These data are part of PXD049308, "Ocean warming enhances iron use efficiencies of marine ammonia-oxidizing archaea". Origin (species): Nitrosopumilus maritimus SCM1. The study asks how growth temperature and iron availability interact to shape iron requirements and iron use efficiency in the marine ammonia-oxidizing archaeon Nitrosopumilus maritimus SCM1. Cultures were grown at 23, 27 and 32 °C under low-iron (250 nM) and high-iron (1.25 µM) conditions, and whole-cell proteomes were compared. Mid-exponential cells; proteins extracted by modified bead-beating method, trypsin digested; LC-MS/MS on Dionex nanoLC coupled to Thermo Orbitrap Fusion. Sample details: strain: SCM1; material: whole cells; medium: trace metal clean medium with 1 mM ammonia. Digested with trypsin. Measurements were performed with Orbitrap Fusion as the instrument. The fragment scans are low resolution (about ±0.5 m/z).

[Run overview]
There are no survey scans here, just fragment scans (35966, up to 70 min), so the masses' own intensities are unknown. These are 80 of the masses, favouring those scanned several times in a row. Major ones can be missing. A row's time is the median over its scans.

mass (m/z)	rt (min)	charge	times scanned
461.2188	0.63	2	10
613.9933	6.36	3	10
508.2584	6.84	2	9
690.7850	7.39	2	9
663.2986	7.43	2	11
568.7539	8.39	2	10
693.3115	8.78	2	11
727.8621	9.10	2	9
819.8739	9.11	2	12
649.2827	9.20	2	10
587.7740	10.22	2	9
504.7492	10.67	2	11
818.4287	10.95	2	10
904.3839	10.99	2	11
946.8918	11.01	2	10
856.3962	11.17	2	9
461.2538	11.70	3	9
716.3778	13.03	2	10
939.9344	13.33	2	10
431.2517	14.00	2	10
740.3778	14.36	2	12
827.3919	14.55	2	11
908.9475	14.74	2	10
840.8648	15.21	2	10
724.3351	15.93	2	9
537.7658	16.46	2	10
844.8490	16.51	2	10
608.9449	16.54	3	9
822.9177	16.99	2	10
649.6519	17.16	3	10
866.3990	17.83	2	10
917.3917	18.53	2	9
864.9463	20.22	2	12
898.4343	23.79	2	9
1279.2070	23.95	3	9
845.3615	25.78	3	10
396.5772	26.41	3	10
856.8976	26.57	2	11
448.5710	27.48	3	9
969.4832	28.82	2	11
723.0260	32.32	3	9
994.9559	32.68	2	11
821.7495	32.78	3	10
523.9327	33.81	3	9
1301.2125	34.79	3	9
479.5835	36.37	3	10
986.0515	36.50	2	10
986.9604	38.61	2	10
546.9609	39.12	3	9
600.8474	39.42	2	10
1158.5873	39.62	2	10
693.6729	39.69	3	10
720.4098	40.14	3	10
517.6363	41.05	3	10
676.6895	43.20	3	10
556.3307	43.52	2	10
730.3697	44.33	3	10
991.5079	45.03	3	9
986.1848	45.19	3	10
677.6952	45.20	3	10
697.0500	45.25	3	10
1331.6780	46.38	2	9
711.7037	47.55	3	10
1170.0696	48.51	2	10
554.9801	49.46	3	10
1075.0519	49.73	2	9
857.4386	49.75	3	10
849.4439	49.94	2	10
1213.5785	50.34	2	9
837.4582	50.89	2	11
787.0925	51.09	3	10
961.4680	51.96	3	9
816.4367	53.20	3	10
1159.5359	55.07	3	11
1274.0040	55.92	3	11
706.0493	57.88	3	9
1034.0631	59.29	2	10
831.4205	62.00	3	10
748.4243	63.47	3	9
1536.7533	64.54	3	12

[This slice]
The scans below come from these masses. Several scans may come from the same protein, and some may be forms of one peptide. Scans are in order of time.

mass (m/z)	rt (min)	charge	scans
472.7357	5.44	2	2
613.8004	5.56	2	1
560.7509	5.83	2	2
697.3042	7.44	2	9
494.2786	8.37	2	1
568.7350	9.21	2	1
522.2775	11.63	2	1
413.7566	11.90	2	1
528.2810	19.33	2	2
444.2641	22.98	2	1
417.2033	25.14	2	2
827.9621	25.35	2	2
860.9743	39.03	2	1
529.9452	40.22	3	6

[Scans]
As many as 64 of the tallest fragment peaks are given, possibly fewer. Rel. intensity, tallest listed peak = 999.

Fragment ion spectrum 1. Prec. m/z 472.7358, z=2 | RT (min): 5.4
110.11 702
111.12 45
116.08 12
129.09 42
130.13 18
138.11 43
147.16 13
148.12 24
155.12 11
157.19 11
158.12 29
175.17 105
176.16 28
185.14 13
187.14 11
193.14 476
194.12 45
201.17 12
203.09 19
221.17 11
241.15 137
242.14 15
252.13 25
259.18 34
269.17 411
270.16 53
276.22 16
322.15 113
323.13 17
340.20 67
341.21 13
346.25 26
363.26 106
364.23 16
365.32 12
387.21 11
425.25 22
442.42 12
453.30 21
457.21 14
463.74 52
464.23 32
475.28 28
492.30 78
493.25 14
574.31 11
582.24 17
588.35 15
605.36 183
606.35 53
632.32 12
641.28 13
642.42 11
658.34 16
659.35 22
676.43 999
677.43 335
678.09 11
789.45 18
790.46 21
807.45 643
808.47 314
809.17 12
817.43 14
Ranked matches:
1. HMAIESTR (99%)
Protein: Ribosomal protein L16 (Nmar_0449, A9A5E6)
Annotated peaks: y1-NH3 = 158.12, y1 = 175.17, a2 = 241.15, b2-NH3 = 252.13, y2-NH3 = 259.18, b2 = 269.17, b3-H2O = 322.15, b3 = 340.20, y3-NH3 = 346.25, y3 = 363.26, y3 iso1 = 364.23, a4 = 425.25, b4 = 453.30, precursor-H2O++ = 463.74, y4-NH3 = 475.28, y4 = 492.30, y4 iso1 = 493.25, y5 = 605.36, y5 iso1 = 606.35, y6-NH3 = 659.35, y6 = 676.43, y6 iso1 = 677.43, y7-NH3 = 790.46, y7 = 807.45, y7 iso1 = 808.47

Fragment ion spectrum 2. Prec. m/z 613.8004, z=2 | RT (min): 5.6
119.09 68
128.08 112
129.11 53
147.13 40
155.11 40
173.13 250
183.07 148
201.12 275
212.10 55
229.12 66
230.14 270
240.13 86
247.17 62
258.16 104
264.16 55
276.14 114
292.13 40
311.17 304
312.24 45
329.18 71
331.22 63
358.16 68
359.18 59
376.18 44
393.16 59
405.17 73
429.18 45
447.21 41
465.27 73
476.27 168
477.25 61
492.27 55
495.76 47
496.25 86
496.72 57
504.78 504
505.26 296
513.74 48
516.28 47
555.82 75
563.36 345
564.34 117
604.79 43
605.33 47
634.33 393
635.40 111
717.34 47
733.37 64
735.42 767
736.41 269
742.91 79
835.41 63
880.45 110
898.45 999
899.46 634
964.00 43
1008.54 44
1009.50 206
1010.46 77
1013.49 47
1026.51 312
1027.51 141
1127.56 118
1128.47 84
Ranked matches:
1. VTQYTASAEEK (99%)
Protein: Large ribosomal subunit protein uL15 (rpl15, A9A598)
Annotated peaks: y1 = 147.13, a2 = 173.13, b2-H2O = 183.07, b2 = 201.12, y2-H2O = 258.16, y2 = 276.14, b3-H2O = 311.17, b3 = 329.18, y3 = 405.17, y4 = 476.27, y4 iso1 = 477.25, b4 = 492.27, y9-H2O++ = 504.78, y9++ = 513.74, y5 = 563.36, precursor-H2O++ = 604.79, y6 = 634.33, y6 iso1 = 635.40, y7-H2O = 717.34, b7-H2O = 733.37, y7 = 735.42, y7 iso1 = 736.41, y8-H2O = 880.45, y8 = 898.45, y8 iso1 = 899.46, y9-H2O = 1008.54, y9-NH3 = 1009.50, y9-NH3 iso1 = 1010.46, y9 = 1026.51, y9 iso1 = 1027.51, y10 = 1127.56, y10 iso1 = 1128.47

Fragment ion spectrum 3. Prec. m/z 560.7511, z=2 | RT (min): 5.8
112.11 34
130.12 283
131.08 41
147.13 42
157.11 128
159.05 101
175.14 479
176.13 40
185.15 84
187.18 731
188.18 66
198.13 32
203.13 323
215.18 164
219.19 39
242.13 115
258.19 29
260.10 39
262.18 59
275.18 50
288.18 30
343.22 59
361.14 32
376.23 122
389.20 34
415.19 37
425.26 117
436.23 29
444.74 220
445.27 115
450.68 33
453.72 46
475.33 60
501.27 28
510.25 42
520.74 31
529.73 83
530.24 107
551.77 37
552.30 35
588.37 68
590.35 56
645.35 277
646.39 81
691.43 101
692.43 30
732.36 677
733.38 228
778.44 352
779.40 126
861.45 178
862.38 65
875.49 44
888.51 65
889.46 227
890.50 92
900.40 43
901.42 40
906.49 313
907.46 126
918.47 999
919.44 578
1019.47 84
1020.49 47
Ranked matches:
1. TTGESGYYSR (99%)
Protein: Ribosomal protein L16 (Nmar_0449, A9A5E6)
Annotated peaks: y1-H2O = 157.11, y1 or a2 = 175.14, b2-H2O = 185.15, b2 = 203.13, b3-H2O = 242.13, b3 = 260.10, y2 = 262.18, a4 = 361.14, b4 = 389.20, y3 = 425.26, y9++ = 510.25, precursor-H2O++ = 551.77, y4 = 588.37, y5 = 645.35, y5 iso1 = 646.39, y6 = 732.36, y6 iso1 = 733.38, y7 = 861.45, y7 iso1 = 862.38, y8-H2O = 900.40, y8 = 918.47, y8 iso1 = 919.44, y9 = 1019.47, y9 iso1 = 1020.49

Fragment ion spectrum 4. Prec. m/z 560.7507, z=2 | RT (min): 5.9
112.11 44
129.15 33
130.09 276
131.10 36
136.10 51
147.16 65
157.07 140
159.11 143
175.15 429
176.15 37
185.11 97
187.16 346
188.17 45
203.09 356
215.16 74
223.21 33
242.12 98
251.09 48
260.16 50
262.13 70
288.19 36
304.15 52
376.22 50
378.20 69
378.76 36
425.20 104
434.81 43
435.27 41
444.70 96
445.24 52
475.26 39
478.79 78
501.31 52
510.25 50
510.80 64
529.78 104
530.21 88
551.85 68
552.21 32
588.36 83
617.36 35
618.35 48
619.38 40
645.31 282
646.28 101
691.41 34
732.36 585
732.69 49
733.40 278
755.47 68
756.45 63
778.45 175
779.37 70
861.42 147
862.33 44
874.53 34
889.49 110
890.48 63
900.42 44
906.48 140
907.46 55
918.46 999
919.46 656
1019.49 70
Same precursor as scan 3 and at about the same time. The peaks in common include scan 3's y3, y4, y5, y6, y7, y8, y9 and y9++.
Ranked matches:
1. TTGESGYYSR (99%)
Protein: Ribosomal protein L16 (Nmar_0449, A9A5E6)
Annotated peaks: immonium Y = 136.10, y1-H2O = 157.07, y1 or a2 = 175.15, b2-H2O = 185.11, b2 = 203.09, b3-H2O = 242.12, b3 = 260.16, y2 = 262.13, y3 = 425.20, y9++ = 510.25, precursor-H2O++ = 551.85, y4 = 588.36, y5 = 645.31, y5 iso1 = 646.28, y6 = 732.36, y7 = 861.42, y7 iso1 = 862.33, y8-H2O = 900.42, y8 = 918.46, y8 iso1 = 919.46, y9 = 1019.49

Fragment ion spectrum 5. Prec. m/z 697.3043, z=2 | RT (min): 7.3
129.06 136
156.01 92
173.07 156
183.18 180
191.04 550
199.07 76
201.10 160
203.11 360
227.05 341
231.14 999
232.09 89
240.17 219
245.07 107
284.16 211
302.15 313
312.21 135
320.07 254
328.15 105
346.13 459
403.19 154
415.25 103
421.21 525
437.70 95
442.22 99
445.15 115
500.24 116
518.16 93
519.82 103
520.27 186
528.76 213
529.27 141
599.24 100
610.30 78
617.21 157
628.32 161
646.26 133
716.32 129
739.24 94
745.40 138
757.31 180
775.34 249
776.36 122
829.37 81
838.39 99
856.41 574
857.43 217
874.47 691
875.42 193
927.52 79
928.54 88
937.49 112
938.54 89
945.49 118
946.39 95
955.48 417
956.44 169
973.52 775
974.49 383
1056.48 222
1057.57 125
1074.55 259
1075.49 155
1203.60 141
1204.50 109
Ranked matches:
1. EKSDGEEVVTEDG (99%)
Protein: Large ribosomal subunit protein uL15 (rpl15, A9A598)
Annotated peaks: y2-H2O = 173.07, y2 = 191.04, b2-H2O = 240.17, y3-H2O = 302.15, y3 = 320.07, b3-NH3 = 328.15, y4-H2O = 403.19, y4 = 421.21, b4-H2O = 442.22, b5-NH3 = 500.24, y5 = 520.27, b6-H2O = 628.32, b6 = 646.26, b7-H2O = 757.31, b7 = 775.34, b7 iso1 = 776.36, b8-H2O = 856.41, b8 = 874.47, b8 iso1 = 875.42, a9 = 945.49, b9-H2O = 955.48, b9 = 973.52, b9 iso1 = 974.49, b10-H2O = 1056.48, b10-H2O iso1 = 1057.57, b10 = 1074.55, b10 iso1 = 1075.49, b11 = 1203.60, b11 iso1 = 1204.50

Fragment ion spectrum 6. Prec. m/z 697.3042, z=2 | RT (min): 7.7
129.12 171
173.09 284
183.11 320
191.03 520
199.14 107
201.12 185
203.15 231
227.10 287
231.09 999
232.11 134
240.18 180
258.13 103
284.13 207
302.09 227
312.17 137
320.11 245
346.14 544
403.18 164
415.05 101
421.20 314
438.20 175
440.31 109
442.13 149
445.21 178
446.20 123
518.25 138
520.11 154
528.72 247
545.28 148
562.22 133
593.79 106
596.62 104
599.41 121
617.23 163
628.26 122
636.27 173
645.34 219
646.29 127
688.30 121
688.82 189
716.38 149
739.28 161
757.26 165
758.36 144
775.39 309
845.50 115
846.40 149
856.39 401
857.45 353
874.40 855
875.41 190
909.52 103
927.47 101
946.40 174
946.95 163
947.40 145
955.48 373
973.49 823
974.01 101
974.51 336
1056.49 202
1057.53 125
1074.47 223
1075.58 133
Same precursor as scan 5 and at about the same time. Shared peaks include scan 5's b7, b8, b9, b10, y2, y3, y4 and y5.
Ranked matches:
1. EKSDGEEVVTEDG (99%)
Protein: Large ribosomal subunit protein uL15 (rpl15, A9A598)
Annotated peaks: y2-H2O = 173.09, y2 = 191.03, b2-H2O = 240.18, b2 = 258.13, y3-H2O = 302.09, y3 = 320.11, y4-H2O = 403.18, y4 = 421.20, b4-H2O = 442.13, y5 = 520.11, b6-H2O = 628.26, precursor-H2O++ = 688.30, b7-H2O = 757.26, b7 = 775.39, a8 = 846.40, b8-H2O = 856.39, b8 = 874.40, b8 iso1 = 875.41, b9-H2O = 955.48, b9 = 973.49, b10-H2O = 1056.49, b10 = 1074.47, b10 iso1 = 1075.58

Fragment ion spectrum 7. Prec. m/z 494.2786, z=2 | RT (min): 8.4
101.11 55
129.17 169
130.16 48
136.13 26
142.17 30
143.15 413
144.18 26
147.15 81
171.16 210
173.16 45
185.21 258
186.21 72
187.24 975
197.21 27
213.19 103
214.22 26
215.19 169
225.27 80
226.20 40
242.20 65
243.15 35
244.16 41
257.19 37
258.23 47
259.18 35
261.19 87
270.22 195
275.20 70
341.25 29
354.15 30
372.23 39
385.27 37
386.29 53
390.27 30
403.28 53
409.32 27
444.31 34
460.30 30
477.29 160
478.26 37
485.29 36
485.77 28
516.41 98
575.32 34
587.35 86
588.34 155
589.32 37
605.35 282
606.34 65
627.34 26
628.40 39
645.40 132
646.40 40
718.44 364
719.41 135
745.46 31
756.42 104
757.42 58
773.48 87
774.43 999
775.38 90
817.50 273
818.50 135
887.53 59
Ranked matches:
1. GIVIQSENK (99%)
Protein: Shikimate kinase (aroK, A9A232)
Annotated peaks: y1-H2O = 129.17, a2 = 143.15, y1 = 147.15, b2 = 171.16, a3 = 242.20, y2-NH3 = 244.16, y2 = 261.19, b3 = 270.22, y3-H2O = 372.23, y3 = 390.27, y7++ = 409.32, y4-NH3 = 460.30, y4 = 477.29, y4 iso1 = 478.26, precursor-H2O++ = 485.29, y5-H2O = 587.35, y5-NH3 = 588.34, y5-NH3 iso1 = 589.32, y5 = 605.35, y5 iso1 = 606.34, y6 = 718.44, y6 iso1 = 719.41, y7 = 817.50, y7 iso1 = 818.50

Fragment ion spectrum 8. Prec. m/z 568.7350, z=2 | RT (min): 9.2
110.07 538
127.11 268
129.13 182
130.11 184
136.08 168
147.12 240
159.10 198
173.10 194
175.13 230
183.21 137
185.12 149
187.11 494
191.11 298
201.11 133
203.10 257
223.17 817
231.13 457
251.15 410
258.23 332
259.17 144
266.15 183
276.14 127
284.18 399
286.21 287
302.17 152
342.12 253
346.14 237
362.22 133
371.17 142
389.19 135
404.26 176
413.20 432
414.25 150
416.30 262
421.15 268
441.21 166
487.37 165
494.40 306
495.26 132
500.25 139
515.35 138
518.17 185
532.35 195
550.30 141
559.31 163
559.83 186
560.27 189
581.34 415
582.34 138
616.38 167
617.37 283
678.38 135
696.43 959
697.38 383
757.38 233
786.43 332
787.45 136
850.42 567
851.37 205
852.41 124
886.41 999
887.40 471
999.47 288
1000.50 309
Against scan 6, this peptide measures about 257.14 Da lighter. The peaks in common include scan 6's y2 and y4. Moved by the same mass: scan 6's b7 to 518.17 (b5 here), b8 to 617.37 (b6 here).
Ranked matches:
1. SDGEEVVTEDG (90%)
Protein: Large ribosomal subunit protein uL15 (rpl15, A9A598)
Annotated peaks: y2-H2O = 173.10, a2 = 175.13, b2-H2O = 185.12, y2 = 191.11, b2 = 203.10, y3-H2O = 302.17, b4-H2O = 371.17, b4 = 389.19, y4 = 421.15, b5-H2O = 500.25, b5 = 518.17, precursor-H2O++ = 559.83, b6 = 617.37

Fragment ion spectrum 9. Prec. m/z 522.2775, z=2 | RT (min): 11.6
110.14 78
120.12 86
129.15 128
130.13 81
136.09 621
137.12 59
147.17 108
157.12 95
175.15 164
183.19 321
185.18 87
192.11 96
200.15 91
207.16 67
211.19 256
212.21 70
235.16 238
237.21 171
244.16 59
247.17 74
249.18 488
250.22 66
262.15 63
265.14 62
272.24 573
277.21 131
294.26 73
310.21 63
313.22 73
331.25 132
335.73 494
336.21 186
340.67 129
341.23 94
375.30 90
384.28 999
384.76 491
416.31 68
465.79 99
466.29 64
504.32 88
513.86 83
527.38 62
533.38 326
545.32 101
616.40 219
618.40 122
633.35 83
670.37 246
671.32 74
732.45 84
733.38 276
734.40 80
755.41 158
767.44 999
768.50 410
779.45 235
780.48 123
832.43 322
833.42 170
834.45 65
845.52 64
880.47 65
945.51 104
Ranked matches:
1. IYPHNMLR (99%)
Protein: Ribosomal protein L16 (Nmar_0449, A9A5E6)
Annotated peaks: immonium H = 110.14, immonium Y = 136.09, y1-H2O = 157.12, y1 = 175.15, a2 = 249.18, b2 = 277.21, b5++ = 313.22, y5++ = 335.73, y6++ = 384.28, y7++ = 465.79, y4 = 533.38, y5 = 670.37, y5 iso1 = 671.32, y6 = 767.44, y6 iso1 = 768.50

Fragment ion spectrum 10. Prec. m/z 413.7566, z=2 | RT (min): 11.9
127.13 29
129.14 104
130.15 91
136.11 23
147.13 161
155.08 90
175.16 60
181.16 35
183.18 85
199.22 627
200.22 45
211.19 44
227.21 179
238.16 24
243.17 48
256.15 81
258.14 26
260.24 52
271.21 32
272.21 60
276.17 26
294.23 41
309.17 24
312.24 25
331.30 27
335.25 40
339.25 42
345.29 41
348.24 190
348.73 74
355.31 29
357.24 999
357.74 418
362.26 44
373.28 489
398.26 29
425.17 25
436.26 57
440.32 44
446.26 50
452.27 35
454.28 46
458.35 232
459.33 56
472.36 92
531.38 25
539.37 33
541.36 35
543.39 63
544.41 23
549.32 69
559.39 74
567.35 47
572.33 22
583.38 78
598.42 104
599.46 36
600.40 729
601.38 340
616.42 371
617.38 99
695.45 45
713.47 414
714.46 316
Ranked matches:
1. LPGTPTIK (99%)
Protein: Ribosomal protein L16 (Nmar_0449, A9A5E6)
Annotated peaks: y1-H2O = 129.14, y1 = 147.13, a2 = 183.18, b2 = 211.19, y2-NH3 = 243.17, y2 = 260.24, y7-H2O++ = 348.24, y7++ = 357.24, y4-H2O = 440.32, y4 = 458.35, y4 iso1 = 459.33, a6 = 539.37, y5-H2O = 541.36, b6-H2O = 549.32, y5 = 559.39, b6 = 567.35, y6-H2O = 598.42, y6 = 616.42, y6 iso1 = 617.38, y7-H2O = 695.45, y7 = 713.47

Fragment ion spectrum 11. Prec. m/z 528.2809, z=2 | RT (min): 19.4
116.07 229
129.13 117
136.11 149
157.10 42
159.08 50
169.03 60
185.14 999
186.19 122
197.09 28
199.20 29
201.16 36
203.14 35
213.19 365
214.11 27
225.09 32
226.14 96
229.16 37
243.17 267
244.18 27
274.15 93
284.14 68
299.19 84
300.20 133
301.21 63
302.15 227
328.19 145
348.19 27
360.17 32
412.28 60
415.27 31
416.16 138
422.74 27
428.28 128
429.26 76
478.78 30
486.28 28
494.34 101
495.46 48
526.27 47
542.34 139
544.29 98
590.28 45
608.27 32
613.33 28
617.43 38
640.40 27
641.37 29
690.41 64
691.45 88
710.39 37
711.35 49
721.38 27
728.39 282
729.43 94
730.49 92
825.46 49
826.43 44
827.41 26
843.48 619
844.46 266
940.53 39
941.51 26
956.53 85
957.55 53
Ranked matches:
1. VLDWNKPSP (99%)
Protein: Ribosomal protein L16 (Nmar_0449, A9A5E6)
Annotated peaks: y1 = 116.07, immonium W = 159.08, a2 = 185.14, y2 = 203.14, b2 = 213.19, y3 or a3 = 300.20, b3 = 328.19, y4 = 428.28, y8++ = 478.78, a4 = 486.28, y5 = 542.34, y6-H2O = 710.39, y6-NH3 = 711.35, y6 = 728.39, y6 iso1 = 729.43, y7 = 843.48, y7 iso1 = 844.46, b8 = 940.53, b8 iso1 = 941.51, y8 = 956.53, y8 iso1 = 957.55

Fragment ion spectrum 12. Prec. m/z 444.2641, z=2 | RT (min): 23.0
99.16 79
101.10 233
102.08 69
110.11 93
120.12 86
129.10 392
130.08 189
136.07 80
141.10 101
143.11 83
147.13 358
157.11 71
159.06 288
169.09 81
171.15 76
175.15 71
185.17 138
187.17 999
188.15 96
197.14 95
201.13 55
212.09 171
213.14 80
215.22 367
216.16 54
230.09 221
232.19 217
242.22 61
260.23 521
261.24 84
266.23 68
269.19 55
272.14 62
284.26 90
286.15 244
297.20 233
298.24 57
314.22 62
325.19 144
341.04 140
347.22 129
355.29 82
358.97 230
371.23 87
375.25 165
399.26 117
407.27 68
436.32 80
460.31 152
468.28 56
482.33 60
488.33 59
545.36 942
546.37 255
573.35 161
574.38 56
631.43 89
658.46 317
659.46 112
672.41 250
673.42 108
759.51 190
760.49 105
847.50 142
Ranked matches:
1. GATLGIDLK (99%)
Protein: Shikimate kinase (aroK, A9A232)
Annotated peaks: a2 = 101.10, b2 = 129.10, y1 = 147.13, b3-H2O = 212.09, b3 = 230.09, y2-H2O = 242.22, y2 = 260.23, b4-H2O = 325.19, y3 = 375.25, y4 = 488.33, y5 = 545.36, y5 iso1 = 546.37, y6 = 658.46, y6 iso1 = 659.46, y7 = 759.51, y7 iso1 = 760.49

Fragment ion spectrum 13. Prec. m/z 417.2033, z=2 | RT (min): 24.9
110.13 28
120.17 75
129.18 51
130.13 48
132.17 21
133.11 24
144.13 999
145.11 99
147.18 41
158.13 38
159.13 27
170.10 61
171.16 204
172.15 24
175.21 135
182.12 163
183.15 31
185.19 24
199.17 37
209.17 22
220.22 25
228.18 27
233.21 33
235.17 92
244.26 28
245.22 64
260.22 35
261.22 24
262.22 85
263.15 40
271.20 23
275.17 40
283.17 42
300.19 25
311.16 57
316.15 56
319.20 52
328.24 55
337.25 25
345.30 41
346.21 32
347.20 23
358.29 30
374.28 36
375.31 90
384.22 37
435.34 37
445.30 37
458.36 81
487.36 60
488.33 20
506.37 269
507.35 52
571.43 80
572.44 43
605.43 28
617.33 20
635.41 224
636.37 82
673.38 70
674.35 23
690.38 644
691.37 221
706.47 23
Ranked matches: unidentified

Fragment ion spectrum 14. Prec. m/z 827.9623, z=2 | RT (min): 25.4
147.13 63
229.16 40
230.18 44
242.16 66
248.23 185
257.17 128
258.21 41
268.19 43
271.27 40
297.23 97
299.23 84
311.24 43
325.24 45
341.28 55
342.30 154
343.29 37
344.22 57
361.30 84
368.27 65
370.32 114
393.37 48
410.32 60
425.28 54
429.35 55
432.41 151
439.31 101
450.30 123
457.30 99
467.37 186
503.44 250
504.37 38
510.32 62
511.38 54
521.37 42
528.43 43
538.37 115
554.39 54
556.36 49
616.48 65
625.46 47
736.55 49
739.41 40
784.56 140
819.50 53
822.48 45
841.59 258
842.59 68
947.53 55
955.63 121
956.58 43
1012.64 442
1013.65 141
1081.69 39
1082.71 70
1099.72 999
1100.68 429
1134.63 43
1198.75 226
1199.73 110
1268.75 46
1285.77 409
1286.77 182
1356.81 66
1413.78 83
Ranked matches:
1. GALGASVSGNGPAIAAITK (99%)
Protein: Shikimate kinase (aroK, A9A232)
Annotated peaks: y1 = 147.13, y2-H2O = 230.18, b3 = 242.16, y2 = 248.23, a4 = 271.27, b4 = 299.23, a5 = 342.30, y3-NH3 = 344.22, y3 = 361.30, b5 = 370.32, a6 = 429.35, y4 = 432.41, b6-H2O = 439.31, b6 = 457.30, y5 = 503.44, y5 iso1 = 504.37, a7 = 528.43, b7-H2O = 538.37, b7 = 556.36, y6 = 616.48, b8-H2O = 625.46, y8 = 784.56, y9 = 841.59, y9 iso1 = 842.59, y10 = 955.63, y10 iso1 = 956.58, y11 = 1012.64, y11 iso1 = 1013.65, y12-H2O = 1081.69, y12-NH3 = 1082.71, y12 = 1099.72, y12 iso1 = 1100.68, b14-H2O = 1134.63, y13 = 1198.75, y13 iso1 = 1199.73, y14-NH3 = 1268.75, y14 = 1285.77, y14 iso1 = 1286.77, y15 = 1356.81, y16 = 1413.78

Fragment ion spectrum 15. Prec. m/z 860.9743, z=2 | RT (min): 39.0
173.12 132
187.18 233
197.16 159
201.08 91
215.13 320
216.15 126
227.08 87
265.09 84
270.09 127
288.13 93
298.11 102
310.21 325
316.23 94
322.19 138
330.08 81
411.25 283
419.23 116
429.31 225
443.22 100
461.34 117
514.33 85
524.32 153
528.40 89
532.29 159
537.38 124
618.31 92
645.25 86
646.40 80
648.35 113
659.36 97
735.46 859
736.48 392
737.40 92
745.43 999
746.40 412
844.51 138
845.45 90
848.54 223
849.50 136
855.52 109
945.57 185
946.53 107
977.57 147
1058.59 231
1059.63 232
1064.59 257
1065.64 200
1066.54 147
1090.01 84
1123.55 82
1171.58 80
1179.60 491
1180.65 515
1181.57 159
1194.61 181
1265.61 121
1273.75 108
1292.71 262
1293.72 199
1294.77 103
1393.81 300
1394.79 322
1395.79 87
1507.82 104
Ranked matches:
1. ITITLDSEIPTGYGLK (99%)
Protein: Shikimate kinase (aroK, A9A232)
Annotated peaks: a2 = 187.18, b2-H2O = 197.16, b2 = 215.13, b3-H2O = 310.21, b4-H2O = 411.25, b4 = 429.31, a5 = 514.33, y5 = 537.38, y7 = 735.46, y7 iso1 = 736.48, y8 = 848.54, y8 iso1 = 849.50, b8-H2O = 855.52, y9 = 977.57, y10 = 1064.59, y11 = 1179.60, y12 = 1292.71, y12 iso1 = 1293.72, y13 = 1393.81, y13 iso1 = 1394.79

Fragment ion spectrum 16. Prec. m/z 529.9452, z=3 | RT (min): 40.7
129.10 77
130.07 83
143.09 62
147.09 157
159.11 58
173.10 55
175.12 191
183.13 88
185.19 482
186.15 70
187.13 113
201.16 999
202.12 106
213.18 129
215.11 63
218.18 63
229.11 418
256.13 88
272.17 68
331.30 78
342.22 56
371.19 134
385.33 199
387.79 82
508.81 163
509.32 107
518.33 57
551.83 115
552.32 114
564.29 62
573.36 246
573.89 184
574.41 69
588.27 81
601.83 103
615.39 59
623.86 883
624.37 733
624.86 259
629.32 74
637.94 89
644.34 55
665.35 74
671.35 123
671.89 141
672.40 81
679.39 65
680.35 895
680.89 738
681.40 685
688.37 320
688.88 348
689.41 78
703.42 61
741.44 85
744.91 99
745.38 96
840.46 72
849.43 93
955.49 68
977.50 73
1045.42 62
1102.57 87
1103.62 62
Ranked matches:
1. VLSSVFDHAWDLAK (99%)
Protein: Shikimate kinase (aroK, A9A232)
Annotated peaks: y1-H2O = 129.10, y1-NH3 = 130.07, y1 = 147.09, immonium W = 159.11, a2 = 185.19, y2-NH3 = 201.16, b2 = 213.18, y2 = 218.18, a3 = 272.17, y3 = 331.30, y9++ = 551.83, b11++ = 629.32, y12-H2O++ = 679.39, y12++ = 688.37, y6 = 703.42, y13++ = 744.91, y7 = 840.46, y8 = 955.49, y9 = 1102.57, y9 iso1 = 1103.62

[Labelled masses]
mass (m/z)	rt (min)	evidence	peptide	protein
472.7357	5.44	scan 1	HMAIESTR	Ribosomal protein L16 (A9A5E6)
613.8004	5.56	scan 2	VTQYTASAEEK	rpl15
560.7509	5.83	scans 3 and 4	TTGESGYYSR	Ribosomal protein L16 (A9A5E6)
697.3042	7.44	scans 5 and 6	EKSDGEEVVTEDG	rpl15
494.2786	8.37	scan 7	GIVIQSENK	aroK
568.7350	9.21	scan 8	SDGEEVVTEDG	rpl15
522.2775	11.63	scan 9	IYPHNMLR	Ribosomal protein L16 (A9A5E6)
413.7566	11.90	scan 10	LPGTPTIK	Ribosomal protein L16 (A9A5E6)
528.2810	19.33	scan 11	VLDWNKPSP	Ribosomal protein L16 (A9A5E6)
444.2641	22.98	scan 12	GATLGIDLK	aroK
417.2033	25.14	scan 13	unlabelled	-
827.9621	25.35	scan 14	GALGASVSGNGPAIAAITK	aroK
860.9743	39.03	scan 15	ITITLDSEIPTGYGLK	aroK
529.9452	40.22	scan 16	VLSSVFDHAWDLAK	aroK

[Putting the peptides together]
- Scans 1, 3, 4, 9, 10 and 11: 5 peptides of Ribosomal protein L16 (Nmar_0449, A9A5E6). These scans cover residues 55-62, 72-81, 84-91 and 153-169 of its 169 residues.
- Scans 2, 5, 6 and 8: 3 peptides of Large ribosomal subunit protein uL15 (rpl15, A9A598). These scans cover residues 118-128 and 142-154 of its 154 residues.
- Scans 7, 12, 14, 15 and 16: 5 peptides of Shikimate kinase (aroK, A9A232). These scans cover residues 23-31, 43-51, 76-91, 187-200 and 233-251 of its 284 residues.